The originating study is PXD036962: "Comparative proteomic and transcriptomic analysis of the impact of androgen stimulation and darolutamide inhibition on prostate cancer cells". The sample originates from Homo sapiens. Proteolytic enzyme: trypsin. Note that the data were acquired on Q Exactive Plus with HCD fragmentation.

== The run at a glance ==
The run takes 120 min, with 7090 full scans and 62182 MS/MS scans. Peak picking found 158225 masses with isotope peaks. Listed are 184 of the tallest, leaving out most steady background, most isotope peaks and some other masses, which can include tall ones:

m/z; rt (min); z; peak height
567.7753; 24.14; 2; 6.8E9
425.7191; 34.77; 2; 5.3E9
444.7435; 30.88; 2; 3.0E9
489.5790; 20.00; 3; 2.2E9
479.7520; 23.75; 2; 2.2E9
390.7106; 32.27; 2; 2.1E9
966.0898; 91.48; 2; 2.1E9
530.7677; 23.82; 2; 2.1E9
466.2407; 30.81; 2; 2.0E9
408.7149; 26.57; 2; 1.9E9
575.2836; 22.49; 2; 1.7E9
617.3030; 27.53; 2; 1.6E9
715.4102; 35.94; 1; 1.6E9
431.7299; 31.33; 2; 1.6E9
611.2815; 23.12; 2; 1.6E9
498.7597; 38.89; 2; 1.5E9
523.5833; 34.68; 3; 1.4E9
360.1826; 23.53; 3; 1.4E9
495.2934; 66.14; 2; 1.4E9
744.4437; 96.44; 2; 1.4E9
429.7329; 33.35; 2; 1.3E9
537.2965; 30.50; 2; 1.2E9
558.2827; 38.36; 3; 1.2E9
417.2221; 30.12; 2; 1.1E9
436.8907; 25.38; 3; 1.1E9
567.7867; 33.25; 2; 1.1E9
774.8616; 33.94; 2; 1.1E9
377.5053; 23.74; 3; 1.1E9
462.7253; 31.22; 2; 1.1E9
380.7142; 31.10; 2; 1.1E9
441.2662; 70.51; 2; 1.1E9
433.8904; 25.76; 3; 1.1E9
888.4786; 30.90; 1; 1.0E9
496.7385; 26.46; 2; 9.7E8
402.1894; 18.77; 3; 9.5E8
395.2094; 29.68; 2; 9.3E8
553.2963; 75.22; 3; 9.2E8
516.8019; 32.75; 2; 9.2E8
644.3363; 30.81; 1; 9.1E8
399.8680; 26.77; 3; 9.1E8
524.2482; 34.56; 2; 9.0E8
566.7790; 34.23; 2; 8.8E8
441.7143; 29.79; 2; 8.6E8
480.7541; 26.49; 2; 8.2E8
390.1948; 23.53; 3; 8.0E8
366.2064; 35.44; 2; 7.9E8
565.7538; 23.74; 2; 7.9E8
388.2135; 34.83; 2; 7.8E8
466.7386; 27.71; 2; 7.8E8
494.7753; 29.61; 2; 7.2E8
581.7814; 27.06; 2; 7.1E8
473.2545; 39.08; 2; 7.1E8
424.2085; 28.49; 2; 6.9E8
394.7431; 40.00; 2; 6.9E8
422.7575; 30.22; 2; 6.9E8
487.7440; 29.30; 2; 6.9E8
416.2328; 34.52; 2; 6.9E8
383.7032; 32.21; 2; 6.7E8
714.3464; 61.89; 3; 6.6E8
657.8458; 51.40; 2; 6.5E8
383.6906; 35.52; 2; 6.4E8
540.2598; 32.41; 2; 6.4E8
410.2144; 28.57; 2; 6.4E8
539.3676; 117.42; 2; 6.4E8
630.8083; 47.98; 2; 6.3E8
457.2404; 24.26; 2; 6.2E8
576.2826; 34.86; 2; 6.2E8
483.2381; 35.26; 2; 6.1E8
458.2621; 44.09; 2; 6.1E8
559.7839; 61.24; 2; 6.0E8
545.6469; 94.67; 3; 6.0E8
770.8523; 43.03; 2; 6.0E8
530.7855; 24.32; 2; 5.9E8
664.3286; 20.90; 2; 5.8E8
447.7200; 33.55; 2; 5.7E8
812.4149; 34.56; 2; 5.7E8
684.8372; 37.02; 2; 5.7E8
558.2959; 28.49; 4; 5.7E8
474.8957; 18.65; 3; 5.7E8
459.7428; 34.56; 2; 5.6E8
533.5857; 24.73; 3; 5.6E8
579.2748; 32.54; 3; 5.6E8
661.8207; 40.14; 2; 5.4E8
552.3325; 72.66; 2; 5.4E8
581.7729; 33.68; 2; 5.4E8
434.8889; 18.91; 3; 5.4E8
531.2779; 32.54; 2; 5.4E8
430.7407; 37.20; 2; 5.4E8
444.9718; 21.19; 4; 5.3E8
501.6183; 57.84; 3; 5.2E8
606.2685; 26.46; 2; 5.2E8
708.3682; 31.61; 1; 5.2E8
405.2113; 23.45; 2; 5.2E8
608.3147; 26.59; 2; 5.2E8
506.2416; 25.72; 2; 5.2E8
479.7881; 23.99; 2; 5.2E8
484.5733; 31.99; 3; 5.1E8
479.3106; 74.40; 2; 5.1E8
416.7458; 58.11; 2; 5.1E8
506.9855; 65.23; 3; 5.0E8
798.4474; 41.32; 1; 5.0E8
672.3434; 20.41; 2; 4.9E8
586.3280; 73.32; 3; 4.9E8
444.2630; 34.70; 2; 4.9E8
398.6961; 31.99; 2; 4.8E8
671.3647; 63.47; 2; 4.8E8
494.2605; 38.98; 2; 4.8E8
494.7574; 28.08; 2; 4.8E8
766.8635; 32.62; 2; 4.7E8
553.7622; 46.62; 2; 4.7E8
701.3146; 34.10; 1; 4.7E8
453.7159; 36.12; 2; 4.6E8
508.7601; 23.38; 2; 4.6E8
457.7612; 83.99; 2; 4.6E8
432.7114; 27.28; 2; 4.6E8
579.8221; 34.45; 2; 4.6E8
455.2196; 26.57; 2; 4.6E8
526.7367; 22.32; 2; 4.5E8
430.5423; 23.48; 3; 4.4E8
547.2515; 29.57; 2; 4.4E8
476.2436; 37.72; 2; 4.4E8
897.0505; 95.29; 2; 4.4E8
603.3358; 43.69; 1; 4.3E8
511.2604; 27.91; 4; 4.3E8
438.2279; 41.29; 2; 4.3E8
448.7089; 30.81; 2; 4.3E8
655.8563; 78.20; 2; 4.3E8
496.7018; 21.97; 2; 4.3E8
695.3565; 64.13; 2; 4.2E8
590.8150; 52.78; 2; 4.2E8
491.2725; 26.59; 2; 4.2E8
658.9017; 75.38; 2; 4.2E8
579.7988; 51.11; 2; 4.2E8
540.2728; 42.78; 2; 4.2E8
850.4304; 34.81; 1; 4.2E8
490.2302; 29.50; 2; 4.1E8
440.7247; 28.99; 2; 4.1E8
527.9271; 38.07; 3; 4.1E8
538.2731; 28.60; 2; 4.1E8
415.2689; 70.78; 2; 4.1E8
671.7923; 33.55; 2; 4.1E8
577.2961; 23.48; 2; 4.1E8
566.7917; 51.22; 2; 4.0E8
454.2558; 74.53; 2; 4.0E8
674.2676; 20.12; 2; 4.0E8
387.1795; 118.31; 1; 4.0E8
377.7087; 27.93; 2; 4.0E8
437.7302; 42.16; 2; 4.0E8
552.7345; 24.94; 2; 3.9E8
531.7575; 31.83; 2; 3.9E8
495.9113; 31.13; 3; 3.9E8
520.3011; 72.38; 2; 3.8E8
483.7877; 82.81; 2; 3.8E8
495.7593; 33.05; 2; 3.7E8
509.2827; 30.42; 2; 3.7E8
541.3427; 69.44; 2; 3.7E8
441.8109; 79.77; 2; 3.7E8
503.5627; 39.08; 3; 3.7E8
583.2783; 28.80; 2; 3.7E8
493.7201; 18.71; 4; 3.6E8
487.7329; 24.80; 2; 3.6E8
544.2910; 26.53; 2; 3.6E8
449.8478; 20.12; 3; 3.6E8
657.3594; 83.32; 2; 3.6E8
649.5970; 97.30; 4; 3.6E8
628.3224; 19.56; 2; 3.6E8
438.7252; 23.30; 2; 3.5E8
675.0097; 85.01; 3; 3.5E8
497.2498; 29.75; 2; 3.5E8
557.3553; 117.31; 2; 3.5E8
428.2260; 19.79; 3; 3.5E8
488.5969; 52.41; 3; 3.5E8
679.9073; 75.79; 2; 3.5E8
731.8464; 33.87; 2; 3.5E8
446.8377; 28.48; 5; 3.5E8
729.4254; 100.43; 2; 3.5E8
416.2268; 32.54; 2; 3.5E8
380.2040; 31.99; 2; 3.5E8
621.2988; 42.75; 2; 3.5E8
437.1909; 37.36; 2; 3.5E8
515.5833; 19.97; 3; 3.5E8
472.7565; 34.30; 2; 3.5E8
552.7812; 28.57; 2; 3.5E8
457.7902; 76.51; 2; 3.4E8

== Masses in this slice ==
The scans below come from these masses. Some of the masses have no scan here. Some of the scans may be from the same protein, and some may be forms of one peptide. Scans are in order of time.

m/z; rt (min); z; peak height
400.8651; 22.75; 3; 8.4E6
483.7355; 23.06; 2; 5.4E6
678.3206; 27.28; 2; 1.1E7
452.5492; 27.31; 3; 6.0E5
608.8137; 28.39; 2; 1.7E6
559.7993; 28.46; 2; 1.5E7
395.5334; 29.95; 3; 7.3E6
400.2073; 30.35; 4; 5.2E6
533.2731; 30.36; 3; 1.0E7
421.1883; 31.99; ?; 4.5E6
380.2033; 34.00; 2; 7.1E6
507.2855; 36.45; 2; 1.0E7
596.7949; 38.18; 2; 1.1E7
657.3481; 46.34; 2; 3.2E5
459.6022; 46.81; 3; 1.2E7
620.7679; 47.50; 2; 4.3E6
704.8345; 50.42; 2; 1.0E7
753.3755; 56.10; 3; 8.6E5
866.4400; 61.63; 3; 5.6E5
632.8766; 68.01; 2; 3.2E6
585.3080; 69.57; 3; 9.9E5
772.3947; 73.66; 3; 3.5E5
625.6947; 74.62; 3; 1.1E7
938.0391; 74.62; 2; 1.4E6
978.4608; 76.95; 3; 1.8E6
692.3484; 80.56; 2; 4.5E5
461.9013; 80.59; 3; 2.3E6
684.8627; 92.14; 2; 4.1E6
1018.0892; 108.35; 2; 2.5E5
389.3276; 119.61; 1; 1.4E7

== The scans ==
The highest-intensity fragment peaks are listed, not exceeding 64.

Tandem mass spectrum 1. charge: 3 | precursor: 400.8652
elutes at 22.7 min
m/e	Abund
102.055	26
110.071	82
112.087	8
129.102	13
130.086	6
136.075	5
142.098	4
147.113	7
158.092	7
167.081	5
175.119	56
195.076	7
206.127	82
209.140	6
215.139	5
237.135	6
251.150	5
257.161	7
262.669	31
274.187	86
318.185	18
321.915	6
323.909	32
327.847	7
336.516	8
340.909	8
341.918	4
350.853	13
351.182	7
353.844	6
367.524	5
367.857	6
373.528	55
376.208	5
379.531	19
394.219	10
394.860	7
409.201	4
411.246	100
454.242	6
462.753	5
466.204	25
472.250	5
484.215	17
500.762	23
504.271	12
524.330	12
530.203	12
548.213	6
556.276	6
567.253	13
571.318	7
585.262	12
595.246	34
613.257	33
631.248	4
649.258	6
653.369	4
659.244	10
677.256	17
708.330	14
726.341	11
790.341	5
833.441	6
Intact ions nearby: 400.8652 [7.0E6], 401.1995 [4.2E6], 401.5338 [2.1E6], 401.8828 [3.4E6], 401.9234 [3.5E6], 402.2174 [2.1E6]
Hits:
  EM[+15.9949]RDELHVR (0.99)
Source protein: E3 UFM1-protein ligase 1 (UFL1, O94874)
Assignments:
175.119,y1
274.187,y2
411.246,y3
206.127,y3++
524.330,y4
262.669,y4++
653.369,y5
462.753,y7++
548.213,b4
677.256,b5
790.341,b6
158.092,y1-NH3
257.161,y2-NH3
394.219,y3-NH3
318.185,y5-H2O++
454.242,y7-NH3++
484.215,b4-CH4SO
530.203,b4-H2O
613.257,b5-CH4SO
659.244,b5-H2O
726.341,b6-CH4SO
102.055,a1
649.258,a5
379.531,parent-CH4SO+++
394.860,parent-H2O+++
209.140,internal HV-CO
237.135,internal HV
251.150,internal LH
110.071,imm(H)
112.087,imm(R-NH3)

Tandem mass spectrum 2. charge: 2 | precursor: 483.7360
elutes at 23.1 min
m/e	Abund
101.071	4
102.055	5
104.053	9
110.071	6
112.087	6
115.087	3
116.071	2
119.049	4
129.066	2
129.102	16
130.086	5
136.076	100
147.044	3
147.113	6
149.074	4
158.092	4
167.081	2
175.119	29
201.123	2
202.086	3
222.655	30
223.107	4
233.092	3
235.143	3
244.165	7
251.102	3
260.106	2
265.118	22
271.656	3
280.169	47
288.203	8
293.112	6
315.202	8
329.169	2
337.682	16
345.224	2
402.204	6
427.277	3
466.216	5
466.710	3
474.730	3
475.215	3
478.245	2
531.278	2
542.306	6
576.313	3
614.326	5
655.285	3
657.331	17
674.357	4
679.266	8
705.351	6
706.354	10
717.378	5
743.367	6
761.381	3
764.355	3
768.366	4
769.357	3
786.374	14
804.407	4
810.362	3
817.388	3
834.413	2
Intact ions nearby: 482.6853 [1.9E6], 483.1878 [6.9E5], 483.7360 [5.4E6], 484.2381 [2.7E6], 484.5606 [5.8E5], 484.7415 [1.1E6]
Hits:
  YEDDRLR (0.98)
Source protein: Matrin-3 (MATR3, P43243)
Assignments:
175.119,y1
288.203,y2
280.169,y4++
674.357,y5
337.682,y5++
402.204,y6++
293.112,b2
679.266,b5
158.092,y1-NH3
427.277,y3-NH3
542.306,y4-NH3
271.656,y4-NH3++
657.331,y5-NH3
329.169,y5-NH3++
786.374,y6-NH3
265.118,a2
474.730,parent-H2O++
102.055,imm(E)
112.087,imm(R-NH3)
136.076,imm(Y)

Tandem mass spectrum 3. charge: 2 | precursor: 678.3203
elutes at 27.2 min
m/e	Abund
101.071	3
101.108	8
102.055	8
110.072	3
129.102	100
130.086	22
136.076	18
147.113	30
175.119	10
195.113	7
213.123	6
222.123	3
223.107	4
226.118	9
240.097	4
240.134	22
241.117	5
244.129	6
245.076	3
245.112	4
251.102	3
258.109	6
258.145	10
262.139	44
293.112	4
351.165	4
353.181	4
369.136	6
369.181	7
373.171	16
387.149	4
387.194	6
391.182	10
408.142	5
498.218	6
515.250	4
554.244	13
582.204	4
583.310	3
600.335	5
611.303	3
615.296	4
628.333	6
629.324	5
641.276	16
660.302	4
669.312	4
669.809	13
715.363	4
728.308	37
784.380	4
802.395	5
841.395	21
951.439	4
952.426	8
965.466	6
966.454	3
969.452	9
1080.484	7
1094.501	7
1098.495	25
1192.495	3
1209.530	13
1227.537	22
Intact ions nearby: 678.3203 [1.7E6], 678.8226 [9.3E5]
Hits:
  KEEQLSSYEDK (0.99)
Source protein: DNA repair protein RAD50 (RAD50, Q92878)
Assignments:
147.113,y1
262.139,y2
391.182,y3
554.244,y4
641.276,y5
728.308,y6
841.395,y7
969.452,y8
1098.495,y9
1227.537,y10
258.145,b2
515.250,b4
628.333,b5
715.363,b6
802.395,b7
965.466,b8
1094.501,b9
1209.530,b10
129.102,y1-H2O
130.086,y1-NH3
244.129,y2-H2O
245.112,y2-NH3
373.171,y3-H2O
951.439,y8-H2O
952.426,y8-NH3
1080.484,y9-H2O
240.134,b2-H2O
241.117,b2-NH3
369.181,b3-H2O
498.218,b4-NH3
611.303,b5-NH3
784.380,b7-H2O
1192.495,b10-NH3
101.108,a1
600.335,a5
669.312,parent-H2O++
669.809,parent-NH3++
223.107,internal SY-CO
240.097,internal EQ-H2O
245.076,internal ED
251.102,internal SY
258.109,internal EQ
293.112,internal YE
387.149,internal EEQ
408.142,internal YED
101.071,imm(Q)
102.055,imm(E)
136.076,imm(Y)

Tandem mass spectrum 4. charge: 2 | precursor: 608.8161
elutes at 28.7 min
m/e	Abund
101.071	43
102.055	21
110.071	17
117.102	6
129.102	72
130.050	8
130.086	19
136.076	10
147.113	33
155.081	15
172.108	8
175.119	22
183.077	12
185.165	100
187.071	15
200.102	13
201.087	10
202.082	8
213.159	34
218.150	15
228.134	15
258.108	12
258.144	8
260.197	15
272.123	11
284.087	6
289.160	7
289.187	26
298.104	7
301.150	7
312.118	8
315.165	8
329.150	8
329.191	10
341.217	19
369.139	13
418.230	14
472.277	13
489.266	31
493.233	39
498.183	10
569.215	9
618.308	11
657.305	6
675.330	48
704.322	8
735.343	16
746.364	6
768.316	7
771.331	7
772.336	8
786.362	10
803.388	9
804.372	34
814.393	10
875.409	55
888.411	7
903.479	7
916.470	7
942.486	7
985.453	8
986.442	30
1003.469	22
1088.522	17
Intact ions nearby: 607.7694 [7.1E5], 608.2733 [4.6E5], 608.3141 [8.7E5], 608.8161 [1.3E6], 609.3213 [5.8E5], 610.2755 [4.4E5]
Hits:
  IVQAEGEAEAAK selected as M+1 (0.90)
Source protein: Prohibitin-2 (PHB2, Q99623)
Assignments:
147.113,y1
218.150,y2
289.187,y3
418.230,y4
489.266,y5
618.308,y6
675.330,y7
804.372,y8
875.409,y9
1003.469,y10
213.159,b2
341.217,b3
129.102,y1-H2O
130.086,y1-NH3
786.362,y8-H2O
985.453,y10-H2O
986.442,y10-NH3
493.233,y10-H2O++
185.165,a2
172.108,internal QA-CO
183.077,internal AE-H2O
187.071,internal EG
200.102,internal QA
201.087,internal AE
228.134,internal VQ
258.108,internal AEG
272.123,internal AEA
101.071,imm(Q)
102.055,imm(E)

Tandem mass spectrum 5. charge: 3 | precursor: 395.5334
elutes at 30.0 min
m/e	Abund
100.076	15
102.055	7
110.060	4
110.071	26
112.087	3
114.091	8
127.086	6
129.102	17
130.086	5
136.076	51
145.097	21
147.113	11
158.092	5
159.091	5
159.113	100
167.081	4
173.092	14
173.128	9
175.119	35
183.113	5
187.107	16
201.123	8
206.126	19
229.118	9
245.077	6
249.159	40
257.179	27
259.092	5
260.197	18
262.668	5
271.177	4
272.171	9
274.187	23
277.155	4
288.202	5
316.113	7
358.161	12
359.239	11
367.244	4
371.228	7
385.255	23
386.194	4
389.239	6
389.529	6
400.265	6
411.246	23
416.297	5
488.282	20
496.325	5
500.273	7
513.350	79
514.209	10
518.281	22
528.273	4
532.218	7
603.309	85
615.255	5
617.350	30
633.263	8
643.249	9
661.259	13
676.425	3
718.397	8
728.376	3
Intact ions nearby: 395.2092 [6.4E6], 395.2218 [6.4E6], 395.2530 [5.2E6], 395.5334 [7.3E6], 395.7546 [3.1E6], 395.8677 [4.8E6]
Compared with scan 1, the neutral mass is about 16.00 Da lighter. The peaks in common include that scan's y1, y2, y3, y3++ and y4++. Shifted by that mass: that scan's b4 to 532.218, b5 to 661.259.
Hits:
  EMRDELHVR (0.99)
Source protein: E3 UFM1-protein ligase 1 (UFL1, O94874)
Assignments:
175.119,y1
274.187,y2
411.246,y3
206.126,y3++
262.668,y4++
528.273,y8++
532.218,b4
661.259,b5
158.092,y1-NH3
514.209,b4-H2O
643.249,b5-H2O
102.055,a1
633.263,a5
389.529,parent-H2O+++
110.071,imm(H)
112.087,imm(R-NH3)

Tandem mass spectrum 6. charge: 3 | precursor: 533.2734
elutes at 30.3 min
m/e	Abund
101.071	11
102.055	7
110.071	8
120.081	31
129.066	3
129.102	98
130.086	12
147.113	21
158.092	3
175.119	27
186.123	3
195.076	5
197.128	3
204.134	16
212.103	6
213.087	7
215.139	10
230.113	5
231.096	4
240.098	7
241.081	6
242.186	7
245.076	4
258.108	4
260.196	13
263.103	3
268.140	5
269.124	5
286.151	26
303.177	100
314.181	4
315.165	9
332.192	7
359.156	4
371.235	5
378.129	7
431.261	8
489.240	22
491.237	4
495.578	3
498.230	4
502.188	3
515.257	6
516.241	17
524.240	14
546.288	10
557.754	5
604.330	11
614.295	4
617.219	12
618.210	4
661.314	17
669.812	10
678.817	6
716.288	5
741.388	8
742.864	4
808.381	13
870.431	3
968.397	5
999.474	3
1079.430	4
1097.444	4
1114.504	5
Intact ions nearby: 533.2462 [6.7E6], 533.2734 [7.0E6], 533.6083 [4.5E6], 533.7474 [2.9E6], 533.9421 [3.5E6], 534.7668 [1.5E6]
Hits:
  LKELDEEHSQELK (0.99)
Source protein: STE20-like serine/threonine-protein kinase (SLK, Q9H2G2)
Assignments:
147.113,y1
260.196,y2
604.330,y5
741.388,y6
870.431,y7
999.474,y8
1114.504,y9
557.754,y9++
614.295,y10++
678.817,y11++
742.864,y12++
495.578,y12+++
242.186,b2
669.812,b11++
129.102,y1-H2O
130.086,y1-NH3
491.237,y8-H2O++
101.071,imm(Q)
102.055,imm(E)
110.071,imm(H)

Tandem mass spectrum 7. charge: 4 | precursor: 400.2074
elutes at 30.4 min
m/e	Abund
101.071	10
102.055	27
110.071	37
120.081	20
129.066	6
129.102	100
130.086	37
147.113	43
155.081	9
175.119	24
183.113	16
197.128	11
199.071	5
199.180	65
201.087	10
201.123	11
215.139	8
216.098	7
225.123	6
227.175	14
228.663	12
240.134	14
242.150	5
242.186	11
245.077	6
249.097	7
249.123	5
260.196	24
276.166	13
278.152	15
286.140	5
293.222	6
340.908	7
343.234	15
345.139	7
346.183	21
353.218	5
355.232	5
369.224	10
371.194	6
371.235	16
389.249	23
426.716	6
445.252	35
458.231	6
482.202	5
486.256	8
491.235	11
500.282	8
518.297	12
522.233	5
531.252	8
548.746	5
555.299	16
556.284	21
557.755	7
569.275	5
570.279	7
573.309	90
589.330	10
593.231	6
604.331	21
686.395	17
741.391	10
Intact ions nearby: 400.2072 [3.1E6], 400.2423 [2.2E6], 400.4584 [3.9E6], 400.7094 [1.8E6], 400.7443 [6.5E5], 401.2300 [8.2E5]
Same neutral mass as scan 6, in a different charge state and at about the same time. Recurring here: scan 6's b2, y1, y2, y5, y6 and y9++.
Hits:
  LKELDEEHSQELK (0.99)
Source protein: STE20-like serine/threonine-protein kinase (SLK, Q9H2G2)
Assignments:
147.113,y1
260.196,y2
604.331,y5
741.391,y6
371.194,y6++
557.755,y9++
242.186,b2
371.235,b3
129.102,y1-H2O
130.086,y1-NH3
426.716,y7-H2O++
491.235,y8-H2O++
548.746,y9-H2O++
353.218,b3-H2O
343.234,a3
345.139,internal SQE
482.202,internal EHSQ
486.256,internal KELD
101.071,imm(Q)
102.055,imm(E)
110.071,imm(H)

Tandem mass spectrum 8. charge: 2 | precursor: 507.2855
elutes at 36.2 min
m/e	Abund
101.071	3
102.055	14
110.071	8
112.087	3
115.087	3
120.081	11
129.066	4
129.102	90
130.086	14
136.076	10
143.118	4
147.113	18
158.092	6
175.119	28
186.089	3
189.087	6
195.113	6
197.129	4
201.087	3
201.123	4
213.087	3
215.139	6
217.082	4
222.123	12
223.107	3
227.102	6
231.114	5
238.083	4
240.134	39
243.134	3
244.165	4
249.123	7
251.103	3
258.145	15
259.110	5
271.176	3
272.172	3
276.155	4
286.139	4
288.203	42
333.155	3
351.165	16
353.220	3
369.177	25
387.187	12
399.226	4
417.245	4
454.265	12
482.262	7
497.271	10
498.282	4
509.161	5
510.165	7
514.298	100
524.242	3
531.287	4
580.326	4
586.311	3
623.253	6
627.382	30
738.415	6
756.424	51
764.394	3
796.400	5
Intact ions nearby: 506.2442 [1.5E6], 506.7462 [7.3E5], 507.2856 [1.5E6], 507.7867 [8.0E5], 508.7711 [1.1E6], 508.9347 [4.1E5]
Hits:
  EKEIPELR (0.99)
Source protein: DNA repair protein RAD50 (RAD50, Q92878)
Assignments:
175.119,y1
288.203,y2
417.245,y3
514.298,y4
627.382,y5
756.424,y6
258.145,b2
387.187,b3
158.092,y1-NH3
271.176,y2-NH3
497.271,y4-NH3
738.415,y6-H2O
240.134,b2-H2O
369.177,b3-H2O
482.262,b4-H2O
102.055,a1
498.282,parent-H2O++
215.139,internal EI-CO
227.102,internal PE
243.134,internal EI
112.087,imm(R-NH3)

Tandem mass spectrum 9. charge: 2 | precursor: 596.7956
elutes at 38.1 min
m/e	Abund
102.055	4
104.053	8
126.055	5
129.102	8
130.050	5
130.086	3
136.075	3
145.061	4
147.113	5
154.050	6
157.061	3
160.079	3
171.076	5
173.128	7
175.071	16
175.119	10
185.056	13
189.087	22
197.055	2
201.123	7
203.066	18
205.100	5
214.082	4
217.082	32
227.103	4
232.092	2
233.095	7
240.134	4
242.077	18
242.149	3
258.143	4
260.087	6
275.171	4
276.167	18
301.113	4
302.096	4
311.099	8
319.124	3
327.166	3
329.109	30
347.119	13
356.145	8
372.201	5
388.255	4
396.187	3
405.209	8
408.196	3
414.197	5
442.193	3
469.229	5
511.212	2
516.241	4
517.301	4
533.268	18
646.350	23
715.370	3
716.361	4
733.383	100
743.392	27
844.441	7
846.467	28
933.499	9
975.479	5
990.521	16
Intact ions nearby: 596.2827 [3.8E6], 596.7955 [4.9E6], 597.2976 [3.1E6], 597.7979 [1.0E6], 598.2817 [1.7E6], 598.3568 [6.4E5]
Hits:
  DSGSISLQETR (0.99)
Source protein: STE20-like serine/threonine-protein kinase (SLK, Q9H2G2)
Assignments:
175.119,y1
276.167,y2
405.209,y3
533.268,y4
646.350,y5
733.383,y6
846.467,y7
933.499,y8
990.521,y9
203.066,b2
260.087,b3
347.119,b4
516.241,y4-NH3
715.370,y6-H2O
716.361,y6-NH3
185.056,b2-H2O
242.077,b3-H2O
329.109,b4-H2O
442.193,b5-H2O
175.071,a2
232.092,a3
319.124,a4
145.061,internal SG
173.128,internal SI-CO
201.123,internal SI
240.134,internal GSI-H2O
242.149,internal LQ
258.143,internal GSI
102.055,imm(E)
Another precursor seems to contribute: SEMTPEELQK, charge 2, m/z 596.28; its peaks: y1 147.113, b2 217.082, y2 275.171, y3 388.255, y4 517.301, y6 743.392, y7 844.441, y8 975.479

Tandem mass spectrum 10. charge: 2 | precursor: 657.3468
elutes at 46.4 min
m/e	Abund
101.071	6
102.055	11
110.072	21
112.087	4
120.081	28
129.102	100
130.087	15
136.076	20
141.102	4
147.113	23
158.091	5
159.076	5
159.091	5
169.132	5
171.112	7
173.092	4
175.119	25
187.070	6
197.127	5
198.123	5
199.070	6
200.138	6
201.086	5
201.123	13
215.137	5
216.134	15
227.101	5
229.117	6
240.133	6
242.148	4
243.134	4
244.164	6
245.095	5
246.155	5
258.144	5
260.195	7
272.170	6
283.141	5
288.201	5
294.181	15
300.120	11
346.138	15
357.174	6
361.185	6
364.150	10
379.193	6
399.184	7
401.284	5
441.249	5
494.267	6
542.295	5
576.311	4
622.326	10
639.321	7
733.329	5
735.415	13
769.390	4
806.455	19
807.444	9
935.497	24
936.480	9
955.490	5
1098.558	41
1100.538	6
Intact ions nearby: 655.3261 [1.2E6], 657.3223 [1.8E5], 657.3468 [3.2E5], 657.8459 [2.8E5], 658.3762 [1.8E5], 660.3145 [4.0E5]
Hits:
  SKYEALQTFAR (0.99)
Source protein: Transcription factor MafG (MAFG, O15525) (or a close relative)
Assignments:
175.119,y1
246.155,y2
494.267,y4
622.326,y5
735.415,y6
806.455,y7
935.497,y8
1098.558,y9
216.134,b2
379.193,b3
158.091,y1-NH3
198.123,b2-H2O
361.185,b3-H2O
346.138,internal YEA-H2O
364.150,internal YEA
101.071,imm(Q)
102.055,imm(E)
112.087,imm(R-NH3)
120.081,imm(F)
136.076,imm(Y)

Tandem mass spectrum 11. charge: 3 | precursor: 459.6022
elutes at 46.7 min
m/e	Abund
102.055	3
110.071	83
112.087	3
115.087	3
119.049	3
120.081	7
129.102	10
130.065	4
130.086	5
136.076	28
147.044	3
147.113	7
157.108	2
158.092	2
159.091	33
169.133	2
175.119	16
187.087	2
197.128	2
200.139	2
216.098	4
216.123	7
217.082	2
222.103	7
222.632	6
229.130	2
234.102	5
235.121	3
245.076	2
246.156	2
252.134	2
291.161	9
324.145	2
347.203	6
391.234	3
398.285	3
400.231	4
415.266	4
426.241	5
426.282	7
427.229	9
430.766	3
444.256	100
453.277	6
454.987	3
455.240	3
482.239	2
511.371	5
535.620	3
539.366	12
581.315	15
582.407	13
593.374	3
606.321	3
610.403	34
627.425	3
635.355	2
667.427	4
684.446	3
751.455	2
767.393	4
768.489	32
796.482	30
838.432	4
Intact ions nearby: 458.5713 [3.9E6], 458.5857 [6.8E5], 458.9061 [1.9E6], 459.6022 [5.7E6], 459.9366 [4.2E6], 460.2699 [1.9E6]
Hits:
  RVGIIAWHPTAR (0.99)
Source protein: Coronin-1B (CORO1B, Q9BR76)
Assignments:
175.119,y1
246.156,y2
347.203,y3
444.256,y4
222.632,y4++
581.315,y5
291.161,y5++
767.393,y6
838.432,y7
426.282,b4
539.366,b5
610.403,b6
796.482,b7
157.108,y1-H2O
158.092,y1-NH3
229.130,y2-NH3
426.241,y4-H2O
427.229,y4-NH3
120.081,b2-NH3++
593.374,b6-NH3
398.285,a4
511.371,a5
582.407,a6
768.489,a7
235.121,internal HP
324.145,internal WH
110.071,imm(H)
112.087,imm(R-NH3)
159.091,imm(W)

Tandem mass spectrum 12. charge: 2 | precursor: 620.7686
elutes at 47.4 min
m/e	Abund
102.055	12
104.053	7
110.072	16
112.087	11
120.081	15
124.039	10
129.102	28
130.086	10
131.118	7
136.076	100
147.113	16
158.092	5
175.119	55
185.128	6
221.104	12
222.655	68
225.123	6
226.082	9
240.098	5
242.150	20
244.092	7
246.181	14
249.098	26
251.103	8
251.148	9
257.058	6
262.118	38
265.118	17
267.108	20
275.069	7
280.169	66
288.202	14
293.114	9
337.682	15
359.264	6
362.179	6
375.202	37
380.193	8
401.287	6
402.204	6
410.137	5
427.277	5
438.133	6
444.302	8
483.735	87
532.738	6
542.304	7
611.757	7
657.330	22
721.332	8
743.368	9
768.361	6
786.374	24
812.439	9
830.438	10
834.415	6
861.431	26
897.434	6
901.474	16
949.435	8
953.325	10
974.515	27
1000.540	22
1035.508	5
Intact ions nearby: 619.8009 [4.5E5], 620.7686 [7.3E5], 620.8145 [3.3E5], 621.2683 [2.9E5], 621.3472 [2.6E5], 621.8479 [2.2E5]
Relative to scan 2, the neutral mass is about 274.07 Da heavier. Shared peaks include that scan's y1, y2, y4++, y5++ and y6++. Shifted by that mass: scan 2's b5 to 953.325 (b7 here).
Hits:
  [+27.9949]-MDYEDDRLR (0.85)
Source protein: Matrin-3 (MATR3, P43243)
Assignments:
175.119,y1
288.202,y2
444.302,y3
280.169,y4++
337.682,y5++
402.204,y6++
483.735,y7++
275.069,b2
438.133,b3
953.325,b7
158.092,y1-NH3
427.277,y3-NH3
542.304,y4-NH3
657.330,y5-NH3
786.374,y6-NH3
949.435,y7-NH3
532.738,y8-NH3++
257.058,b2-H2O
410.137,a3
611.757,parent-H2O++
265.118,internal YE-CO
293.114,internal YE
102.055,imm(E)
104.053,imm(M)
112.087,imm(R-NH3)
136.076,imm(Y)

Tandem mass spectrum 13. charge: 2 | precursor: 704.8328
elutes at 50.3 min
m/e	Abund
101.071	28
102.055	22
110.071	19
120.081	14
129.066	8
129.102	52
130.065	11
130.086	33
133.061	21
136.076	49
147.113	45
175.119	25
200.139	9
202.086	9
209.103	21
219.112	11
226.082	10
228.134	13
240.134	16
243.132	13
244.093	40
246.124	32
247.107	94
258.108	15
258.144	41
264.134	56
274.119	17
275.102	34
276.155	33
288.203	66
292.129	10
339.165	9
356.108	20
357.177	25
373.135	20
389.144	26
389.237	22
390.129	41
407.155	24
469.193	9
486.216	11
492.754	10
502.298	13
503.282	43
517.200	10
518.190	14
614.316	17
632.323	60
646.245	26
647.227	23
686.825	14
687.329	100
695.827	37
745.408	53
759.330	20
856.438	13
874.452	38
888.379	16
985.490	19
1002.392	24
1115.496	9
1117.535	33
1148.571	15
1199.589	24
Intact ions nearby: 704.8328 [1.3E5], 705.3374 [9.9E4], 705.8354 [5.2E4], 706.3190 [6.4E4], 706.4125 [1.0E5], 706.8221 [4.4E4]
Hits:
  QYDQEIENLEK (0.99)
Source protein: STE20-like serine/threonine-protein kinase (SLK, Q9H2G2)
Assignments:
147.113,y1
276.155,y2
389.237,y3
503.282,y4
632.323,y5
745.408,y6
874.452,y7
1117.535,y9
292.129,b2
407.155,b3
129.102,y1-H2O
130.086,y1-NH3
258.144,y2-H2O
614.316,y5-H2O
856.438,y7-H2O
985.490,y8-NH3
492.754,y8-H2O++
274.119,b2-H2O
275.102,b2-NH3
389.144,b3-H2O
390.129,b3-NH3
517.200,b4-H2O
518.190,b4-NH3
646.245,b5-H2O
647.227,b5-NH3
759.330,b6-H2O
888.379,b7-H2O
1115.496,b9-H2O
101.071,a1
264.134,a2
695.827,parent-H2O++
200.139,internal NL-CO
228.134,internal NL
243.132,internal EI
244.093,internal DQ
258.108,internal QE
339.165,internal IEN-H2O
357.177,internal IEN
373.135,internal DQE
486.216,internal DQEI
102.055,imm(E)
136.076,imm(Y)

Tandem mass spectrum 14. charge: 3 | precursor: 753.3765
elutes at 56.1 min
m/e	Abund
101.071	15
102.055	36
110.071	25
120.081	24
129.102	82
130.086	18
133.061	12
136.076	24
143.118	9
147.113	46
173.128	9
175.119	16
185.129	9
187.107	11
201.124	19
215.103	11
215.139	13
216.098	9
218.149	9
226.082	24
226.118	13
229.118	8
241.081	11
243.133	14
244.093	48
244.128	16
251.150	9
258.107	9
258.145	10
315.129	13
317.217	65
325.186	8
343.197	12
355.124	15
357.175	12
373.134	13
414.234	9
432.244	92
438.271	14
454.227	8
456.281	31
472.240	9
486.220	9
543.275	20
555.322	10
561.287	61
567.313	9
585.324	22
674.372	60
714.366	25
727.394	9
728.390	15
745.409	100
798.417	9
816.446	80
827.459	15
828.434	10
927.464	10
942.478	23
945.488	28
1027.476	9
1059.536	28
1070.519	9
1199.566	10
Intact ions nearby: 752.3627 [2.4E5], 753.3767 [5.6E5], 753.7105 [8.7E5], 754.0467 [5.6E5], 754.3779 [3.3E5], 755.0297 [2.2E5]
Hits:
  VDKIEELDQENEAALEN[+0.9840]GIK (0.99)
Source protein: Matrin-3 (MATR3, P43243)
Assignments:
147.113,y1
317.217,y3
432.244,y4
561.287,y5
674.372,y6
745.409,y7
816.446,y8
945.488,y9
1059.536,y10
215.103,b2
343.197,b3
456.281,b4
585.324,b5
714.366,b6
942.478,b8
129.102,y1-H2O
130.086,y1-NH3
414.234,y4-H2O
543.275,y5-H2O
727.394,y7-H2O
325.186,b3-H2O
438.271,b4-H2O
567.313,b5-H2O
187.107,a2
185.129,internal AL
201.124,internal LD-CO
215.139,internal IE-CO
216.098,internal DQ-CO
229.118,internal LD
243.133,internal IE
244.093,internal DQ
244.128,internal DK
258.107,internal QE
315.129,internal NEA
355.124,internal DQE-H2O
357.175,internal LDQ
373.134,internal DQE
486.220,internal ELDQ
101.071,imm(Q)
102.055,imm(E)

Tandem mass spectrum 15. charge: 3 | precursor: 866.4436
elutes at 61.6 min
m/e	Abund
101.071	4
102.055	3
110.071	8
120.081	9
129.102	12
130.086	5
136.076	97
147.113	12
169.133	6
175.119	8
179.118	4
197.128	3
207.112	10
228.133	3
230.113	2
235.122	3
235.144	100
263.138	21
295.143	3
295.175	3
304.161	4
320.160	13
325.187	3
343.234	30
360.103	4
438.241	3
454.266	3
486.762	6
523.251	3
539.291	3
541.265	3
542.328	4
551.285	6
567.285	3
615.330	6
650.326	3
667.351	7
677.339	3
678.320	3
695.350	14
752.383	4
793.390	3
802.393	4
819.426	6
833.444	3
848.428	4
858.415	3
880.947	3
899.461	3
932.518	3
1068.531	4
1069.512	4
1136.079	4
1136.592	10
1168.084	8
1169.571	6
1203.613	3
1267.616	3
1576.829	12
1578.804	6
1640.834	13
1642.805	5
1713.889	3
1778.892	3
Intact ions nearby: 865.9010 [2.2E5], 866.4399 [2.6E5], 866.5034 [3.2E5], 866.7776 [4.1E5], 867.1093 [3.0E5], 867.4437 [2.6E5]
Hits:
  YVGATTNIHPYLSTM[+15.9949]INYAQPVK (0.90)
Source protein: 1-phosphatidylinositol 4,5-bisphosphate phosphodiesterase beta-4 (PLCB4, Q15147)
Assignments:
147.113,y1
343.234,y3
542.328,y5
819.426,y7
932.518,y8
1640.834,y14
1168.084,y21++
263.138,b2
320.160,b3
1778.892,b16
129.102,y1-H2O
130.086,y1-NH3
454.266,y4-NH3
1576.829,y14-CH4SO
1713.889,y15-CH4SO
235.144,a2
169.133,internal PV-CO
197.128,internal PV
228.133,internal NI
230.113,internal GAT
325.187,internal QPV
101.071,imm(Q)
110.071,imm(H)
136.076,imm(Y)

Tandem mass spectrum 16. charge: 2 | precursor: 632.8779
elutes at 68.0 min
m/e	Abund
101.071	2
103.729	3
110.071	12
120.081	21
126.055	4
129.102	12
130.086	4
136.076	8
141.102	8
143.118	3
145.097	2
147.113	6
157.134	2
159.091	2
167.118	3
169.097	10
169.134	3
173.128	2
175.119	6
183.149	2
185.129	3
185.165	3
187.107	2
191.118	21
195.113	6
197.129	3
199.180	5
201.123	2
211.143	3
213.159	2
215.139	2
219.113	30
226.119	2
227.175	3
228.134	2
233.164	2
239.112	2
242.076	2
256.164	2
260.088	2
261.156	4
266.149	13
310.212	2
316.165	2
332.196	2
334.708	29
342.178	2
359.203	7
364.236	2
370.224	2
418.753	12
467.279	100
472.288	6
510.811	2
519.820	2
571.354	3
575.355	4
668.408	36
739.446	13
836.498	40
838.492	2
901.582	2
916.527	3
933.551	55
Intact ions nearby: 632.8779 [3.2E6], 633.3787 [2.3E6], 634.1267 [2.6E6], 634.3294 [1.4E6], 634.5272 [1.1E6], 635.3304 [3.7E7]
Hits:
  AFIPPAPVLPSR (0.99)
Source protein: Spondin-2 (SPON2, Q9BUD6)
Assignments:
175.119,y1
359.203,y3
472.288,y4
571.354,y5
668.408,y6
334.708,y6++
739.446,y7
370.224,y7++
836.498,y8
418.753,y8++
933.551,y9
467.279,y9++
219.113,b2
332.196,b3
342.178,y3-NH3
916.527,y9-NH3
191.118,a2
141.102,internal PA-CO
167.118,internal PP-CO
169.097,internal PA
169.134,internal PV-CO
183.149,internal IP-CO
185.165,internal VL-CO
195.113,internal PP
197.129,internal PV
211.143,internal IP
213.159,internal VL
266.149,internal PPA
310.212,internal PVL
575.355,internal PPAPVL
120.081,imm(F)

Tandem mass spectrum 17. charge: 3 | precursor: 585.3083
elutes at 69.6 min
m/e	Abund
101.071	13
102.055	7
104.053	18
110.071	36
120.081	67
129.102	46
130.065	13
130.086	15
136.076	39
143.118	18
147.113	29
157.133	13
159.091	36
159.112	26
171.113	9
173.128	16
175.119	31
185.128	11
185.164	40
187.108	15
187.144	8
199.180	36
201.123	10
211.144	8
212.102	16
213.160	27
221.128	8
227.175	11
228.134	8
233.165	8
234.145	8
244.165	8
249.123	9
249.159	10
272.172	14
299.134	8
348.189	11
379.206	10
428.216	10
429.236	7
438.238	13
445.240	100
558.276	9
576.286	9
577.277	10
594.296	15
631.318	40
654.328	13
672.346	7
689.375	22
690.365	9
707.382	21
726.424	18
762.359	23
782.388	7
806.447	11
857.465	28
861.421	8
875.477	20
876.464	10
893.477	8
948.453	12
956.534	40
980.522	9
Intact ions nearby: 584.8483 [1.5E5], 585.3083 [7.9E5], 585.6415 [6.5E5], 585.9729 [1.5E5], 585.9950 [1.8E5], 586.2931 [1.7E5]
Hits:
  QLHAGSLVSVMWPNSK (0.99)
Source protein: Mitofusin-2 (MFN2, O95140)
Assignments:
147.113,y1
234.145,y2
348.189,y3
445.240,y4
631.318,y5
762.359,y6
861.421,y7
948.453,y8
379.206,b3
594.296,b6
707.382,b7
806.447,b8
893.477,b9
129.102,y1-H2O
130.086,y1-NH3
428.216,y4-NH3
576.286,b6-H2O
577.277,b6-NH3
689.375,b7-H2O
690.365,b7-NH3
875.477,b9-H2O
876.464,b9-NH3
438.238,b9-H2O++
101.071,a1
159.112,internal VS-CO
173.128,internal SL-CO
185.164,internal LV-CO
187.108,internal VS
201.123,internal SL
212.102,internal PN
213.160,internal LV
299.134,internal PNS
104.053,imm(M)
110.071,imm(H)
159.091,imm(W)

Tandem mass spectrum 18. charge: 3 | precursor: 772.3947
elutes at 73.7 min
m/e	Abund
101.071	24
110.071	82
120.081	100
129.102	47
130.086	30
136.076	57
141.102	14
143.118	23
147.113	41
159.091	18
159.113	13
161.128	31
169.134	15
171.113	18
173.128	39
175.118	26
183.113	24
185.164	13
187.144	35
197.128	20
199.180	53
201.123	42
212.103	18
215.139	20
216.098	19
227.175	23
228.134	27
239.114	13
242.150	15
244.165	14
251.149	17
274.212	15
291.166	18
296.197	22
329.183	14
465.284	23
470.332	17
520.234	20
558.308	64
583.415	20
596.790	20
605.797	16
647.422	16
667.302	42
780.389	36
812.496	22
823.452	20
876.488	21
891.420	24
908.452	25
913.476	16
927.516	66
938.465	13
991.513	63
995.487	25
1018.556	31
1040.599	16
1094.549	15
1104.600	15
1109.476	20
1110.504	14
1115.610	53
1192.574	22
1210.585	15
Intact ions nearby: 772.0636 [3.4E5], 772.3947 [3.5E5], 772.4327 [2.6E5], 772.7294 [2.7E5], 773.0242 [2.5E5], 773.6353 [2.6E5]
Hits: no peptide assigned

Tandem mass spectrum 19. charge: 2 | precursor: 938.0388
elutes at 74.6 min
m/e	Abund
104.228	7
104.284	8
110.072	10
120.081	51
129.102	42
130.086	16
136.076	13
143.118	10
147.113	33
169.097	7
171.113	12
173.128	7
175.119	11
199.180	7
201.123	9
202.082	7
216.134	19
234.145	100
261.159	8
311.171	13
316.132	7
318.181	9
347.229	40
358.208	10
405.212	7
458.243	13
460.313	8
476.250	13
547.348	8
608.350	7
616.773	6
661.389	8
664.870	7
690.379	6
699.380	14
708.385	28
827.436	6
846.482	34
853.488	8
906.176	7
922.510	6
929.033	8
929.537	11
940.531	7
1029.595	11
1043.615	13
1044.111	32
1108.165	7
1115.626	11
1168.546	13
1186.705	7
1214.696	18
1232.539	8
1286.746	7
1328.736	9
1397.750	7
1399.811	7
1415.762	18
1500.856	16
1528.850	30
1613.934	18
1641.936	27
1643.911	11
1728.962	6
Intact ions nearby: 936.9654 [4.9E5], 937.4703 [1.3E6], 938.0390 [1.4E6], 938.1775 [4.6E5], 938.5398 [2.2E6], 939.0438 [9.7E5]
Hits:
  GLFSAITRPTAVNSLISK (0.99)
Source protein: E3 UFM1-protein ligase 1 (UFL1, O94874)
Assignments:
147.113,y1
234.145,y2
347.229,y3
460.313,y4
547.348,y5
661.389,y6
1029.595,y10
1286.746,y12
171.113,b2
318.181,b3
405.212,b4
476.250,b5
690.379,b7
846.482,b8
1115.626,b11
1214.696,b12
1328.736,b13
664.870,b13++
1415.762,b14
708.385,b14++
1528.850,b15
1641.936,b16
1728.962,b17
129.102,y1-H2O
130.086,y1-NH3
216.134,y2-H2O
458.243,b5-H2O
1397.750,b14-H2O
699.380,b14-H2O++
143.118,a2
1500.856,a15
1613.934,a16
929.033,parent-H2O++
173.128,internal SL-CO
201.123,internal SL
202.082,internal NS
261.159,internal LF
120.081,imm(F)
929.537,parent-H2O++ 13C

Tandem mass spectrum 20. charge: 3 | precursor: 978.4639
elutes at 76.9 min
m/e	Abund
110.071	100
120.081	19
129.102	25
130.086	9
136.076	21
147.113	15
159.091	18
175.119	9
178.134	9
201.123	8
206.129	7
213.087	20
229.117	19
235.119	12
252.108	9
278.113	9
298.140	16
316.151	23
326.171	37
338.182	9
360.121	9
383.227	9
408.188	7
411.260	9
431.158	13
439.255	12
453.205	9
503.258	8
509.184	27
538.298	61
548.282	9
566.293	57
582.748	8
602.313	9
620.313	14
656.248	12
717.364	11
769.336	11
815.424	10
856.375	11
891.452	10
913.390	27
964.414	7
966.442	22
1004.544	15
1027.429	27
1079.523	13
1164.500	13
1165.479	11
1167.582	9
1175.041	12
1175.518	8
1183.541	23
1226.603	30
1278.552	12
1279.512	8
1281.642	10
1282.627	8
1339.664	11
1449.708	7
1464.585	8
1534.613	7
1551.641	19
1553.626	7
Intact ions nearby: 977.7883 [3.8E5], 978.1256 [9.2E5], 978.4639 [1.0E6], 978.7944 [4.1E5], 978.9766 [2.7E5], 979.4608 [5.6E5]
Hits:
  LDSLHPDLIYNVSWNHNGSLFCSACK (0.90)
Source protein: Coronin-1B (CORO1B, Q9BR76)
Assignments:
147.113,y1
408.188,y4
229.117,b2
316.151,b3
566.293,b5
891.452,b8
1004.544,b9
1167.582,b10
1281.642,b11
129.102,y1-H2O
130.086,y1-NH3
1175.518,y21-H2O++
298.140,b3-H2O
548.282,b5-H2O
201.123,a2
538.298,a5
326.171,internal PDL
338.182,internal SLH
439.255,internal PDLI
453.205,internal DSLH
602.313,internal PDLIY
110.071,imm(H)
120.081,imm(F)
136.076,imm(Y)
159.091,imm(W)

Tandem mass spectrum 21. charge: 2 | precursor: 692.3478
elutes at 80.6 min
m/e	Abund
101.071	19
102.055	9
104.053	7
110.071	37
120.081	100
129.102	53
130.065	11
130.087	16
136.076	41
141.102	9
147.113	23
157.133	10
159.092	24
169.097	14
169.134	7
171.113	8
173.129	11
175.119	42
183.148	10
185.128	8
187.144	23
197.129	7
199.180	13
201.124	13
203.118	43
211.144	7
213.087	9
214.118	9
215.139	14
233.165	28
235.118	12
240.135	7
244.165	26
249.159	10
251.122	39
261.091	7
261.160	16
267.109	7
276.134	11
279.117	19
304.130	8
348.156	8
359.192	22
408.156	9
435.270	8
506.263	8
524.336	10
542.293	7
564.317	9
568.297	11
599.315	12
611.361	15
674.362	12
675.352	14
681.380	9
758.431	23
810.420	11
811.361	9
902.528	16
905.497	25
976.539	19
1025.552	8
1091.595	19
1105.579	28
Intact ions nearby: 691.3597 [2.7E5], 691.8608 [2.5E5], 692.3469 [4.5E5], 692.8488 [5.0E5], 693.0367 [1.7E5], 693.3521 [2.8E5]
Hits:
  FMEAFFSHVLR (0.99)
Source protein: Leucine-rich repeat-containing protein 41 (LRRC41, Q15345)
Assignments:
175.119,y1
524.336,y4
611.361,y5
758.431,y6
905.497,y7
976.539,y8
1105.579,y9
279.117,b2
408.156,b3
251.122,a2
348.156,internal EAF
102.055,imm(E)
104.053,imm(M)
110.071,imm(H)
120.081,imm(F)

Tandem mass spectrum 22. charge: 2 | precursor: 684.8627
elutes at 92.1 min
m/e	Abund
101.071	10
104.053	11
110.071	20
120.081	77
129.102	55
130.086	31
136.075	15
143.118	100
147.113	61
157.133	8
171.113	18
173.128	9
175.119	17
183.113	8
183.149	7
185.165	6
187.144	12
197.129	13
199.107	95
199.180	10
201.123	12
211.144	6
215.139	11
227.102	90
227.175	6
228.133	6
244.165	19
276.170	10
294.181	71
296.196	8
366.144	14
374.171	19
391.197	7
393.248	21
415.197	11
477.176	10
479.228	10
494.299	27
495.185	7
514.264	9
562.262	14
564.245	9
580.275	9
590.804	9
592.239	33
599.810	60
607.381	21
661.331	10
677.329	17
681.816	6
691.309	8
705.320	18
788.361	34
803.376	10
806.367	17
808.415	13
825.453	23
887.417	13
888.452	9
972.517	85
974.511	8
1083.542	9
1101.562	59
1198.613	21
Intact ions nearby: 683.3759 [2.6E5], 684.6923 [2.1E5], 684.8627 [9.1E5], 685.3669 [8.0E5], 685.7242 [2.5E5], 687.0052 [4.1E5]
Hits:
  GIPEFW[+31.9898]LTVFK (0.90)
Source protein: Nucleosome assembly protein 1-like 1 (NAP1L1, P55209)
Assignments:
147.113,y1
294.181,y2
393.248,y3
494.299,y4
607.381,y5
825.453,y6
972.517,y7
1101.562,y8
1198.613,y9
599.810,y9++
171.113,b2
129.102,y1-H2O
130.086,y1-NH3
276.170,y2-H2O
1083.542,y8-H2O
590.804,y9-H2O++
143.118,a2
173.128,internal TV-CO
183.113,internal TV-H2O
183.149,internal IP-CO
187.144,internal LT-CO
197.129,internal LT-H2O
199.107,internal PE-CO
201.123,internal TV
211.144,internal IP
215.139,internal LT
227.102,internal PE
366.144,internal FW[+31.9898]
374.171,internal PEF
477.176,internal EFW[+31.9898]-H2O
479.228,internal FW[+31.9898]L
495.185,internal EFW[+31.9898]
580.275,internal FW[+31.9898]LT
592.239,internal PEFW[+31.9898]
705.320,internal PEFW[+31.9898]L
806.367,internal PEFW[+31.9898]LT
120.081,imm(F)

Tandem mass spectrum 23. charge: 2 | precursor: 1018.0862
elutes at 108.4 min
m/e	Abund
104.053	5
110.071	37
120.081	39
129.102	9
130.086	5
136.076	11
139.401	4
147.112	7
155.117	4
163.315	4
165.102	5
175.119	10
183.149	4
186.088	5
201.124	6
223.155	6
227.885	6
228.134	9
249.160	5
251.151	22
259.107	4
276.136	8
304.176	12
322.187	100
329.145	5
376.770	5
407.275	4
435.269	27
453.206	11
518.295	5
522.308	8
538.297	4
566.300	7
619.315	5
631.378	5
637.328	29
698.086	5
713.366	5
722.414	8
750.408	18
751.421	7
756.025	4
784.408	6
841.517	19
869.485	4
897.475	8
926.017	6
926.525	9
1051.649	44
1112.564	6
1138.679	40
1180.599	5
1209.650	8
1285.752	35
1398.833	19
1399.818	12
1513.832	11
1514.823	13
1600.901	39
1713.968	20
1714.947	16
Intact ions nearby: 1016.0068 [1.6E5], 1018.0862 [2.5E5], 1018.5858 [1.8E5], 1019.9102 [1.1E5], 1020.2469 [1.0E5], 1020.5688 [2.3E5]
Hits:
  ALHLSDLFSPLPILELTR (0.99)
Source protein: Leucine-rich repeat-containing protein 41 (LRRC41, Q15345)
Assignments:
175.119,y1
518.295,y4
631.378,y5
841.517,y7
1051.649,y9
1138.679,y10
1285.752,y11
1398.833,y12
1600.901,y14
1713.968,y15
926.017,y16++
322.187,b3
435.269,b4
522.308,b5
637.328,b6
750.408,b7
897.475,b8
304.176,b3-H2O
619.315,b6-H2O
407.275,a4
722.414,a7
869.485,a8
201.124,internal LS
223.155,internal LH-CO
251.151,internal LH
453.206,internal HLSD
110.071,imm(H)
120.081,imm(F)
926.525,y16++ 13C

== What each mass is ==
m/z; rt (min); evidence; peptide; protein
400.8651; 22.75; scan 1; EM[+15.9949]RDELHVR; UFL1
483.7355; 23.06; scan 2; YEDDRLR; MATR3
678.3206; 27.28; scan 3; KEEQLSSYEDK; RAD50
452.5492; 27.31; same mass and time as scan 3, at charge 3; KEEQLSSYEDK; RAD50
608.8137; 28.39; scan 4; IVQAEGEAEAAK selected as M+1; PHB2
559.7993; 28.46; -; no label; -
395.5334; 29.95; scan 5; EMRDELHVR; UFL1
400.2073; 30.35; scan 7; LKELDEEHSQELK; SLK
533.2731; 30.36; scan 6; LKELDEEHSQELK; SLK
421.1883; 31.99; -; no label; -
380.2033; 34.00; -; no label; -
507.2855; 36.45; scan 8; EKEIPELR; RAD50
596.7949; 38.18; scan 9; DSGSISLQETR; SLK
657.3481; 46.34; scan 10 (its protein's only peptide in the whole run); SKYEALQTFAR; MAFG (or a close relative) (rests on one peptide)
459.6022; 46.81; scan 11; RVGIIAWHPTAR; CORO1B
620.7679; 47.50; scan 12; [+27.9949]-MDYEDDRLR; MATR3
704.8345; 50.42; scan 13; QYDQEIENLEK; SLK
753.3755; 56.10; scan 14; VDKIEELDQENEAALEN[+0.9840]GIK; MATR3
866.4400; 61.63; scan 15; YVGATTNIHPYLSTM[+15.9949]INYAQPVK; PLCB4
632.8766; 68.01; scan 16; AFIPPAPVLPSR; SPON2
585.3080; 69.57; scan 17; QLHAGSLVSVMWPNSK; MFN2
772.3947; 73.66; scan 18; no label; -
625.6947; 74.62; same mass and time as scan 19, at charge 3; GLFSAITRPTAVNSLISK; UFL1
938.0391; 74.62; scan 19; GLFSAITRPTAVNSLISK; UFL1
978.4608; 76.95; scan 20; LDSLHPDLIYNVSWNHNGSLFCSACK; CORO1B
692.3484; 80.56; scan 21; FMEAFFSHVLR; LRRC41
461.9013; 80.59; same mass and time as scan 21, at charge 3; FMEAFFSHVLR; LRRC41
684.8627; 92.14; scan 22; GIPEFW[+31.9898]LTVFK; NAP1L1
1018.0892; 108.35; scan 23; ALHLSDLFSPLPILELTR; LRRC41
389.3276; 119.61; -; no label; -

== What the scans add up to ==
- Scans 1, 5 and 19: 2 peptides of E3 UFM1-protein ligase 1 (UFL1, O94874). These scans cover residues 65-73 and 192-209 of its 794 residues.
- Scans 2, 12 and 14: 3 peptides of Matrin-3 (MATR3, P43243). These scans cover residues 217-225 and 717-736 of its 847 residues.
- Scans 3 and 8: 2 peptides of DNA repair protein RAD50 (RAD50, Q92878). These scans cover residues 618-628 and 744-751 of its 1312 residues.
- Scans 6, 7, 9 and 13: 3 peptides of STE20-like serine/threonine-protein kinase (SLK, Q9H2G2). These scans cover residues 776-786, 873-883 and 1164-1176 of its 1235 residues.
- Scans 11 and 20: 2 peptides of Coronin-1B (CORO1B, Q9BR76). These scans cover residues 134-145 and 171-196 of its 489 residues.
- Scans 21 and 23: 2 peptides of Leucine-rich repeat-containing protein 41 (LRRC41, Q15345). These scans cover residues 128-138 and 524-541 of its 812 residues.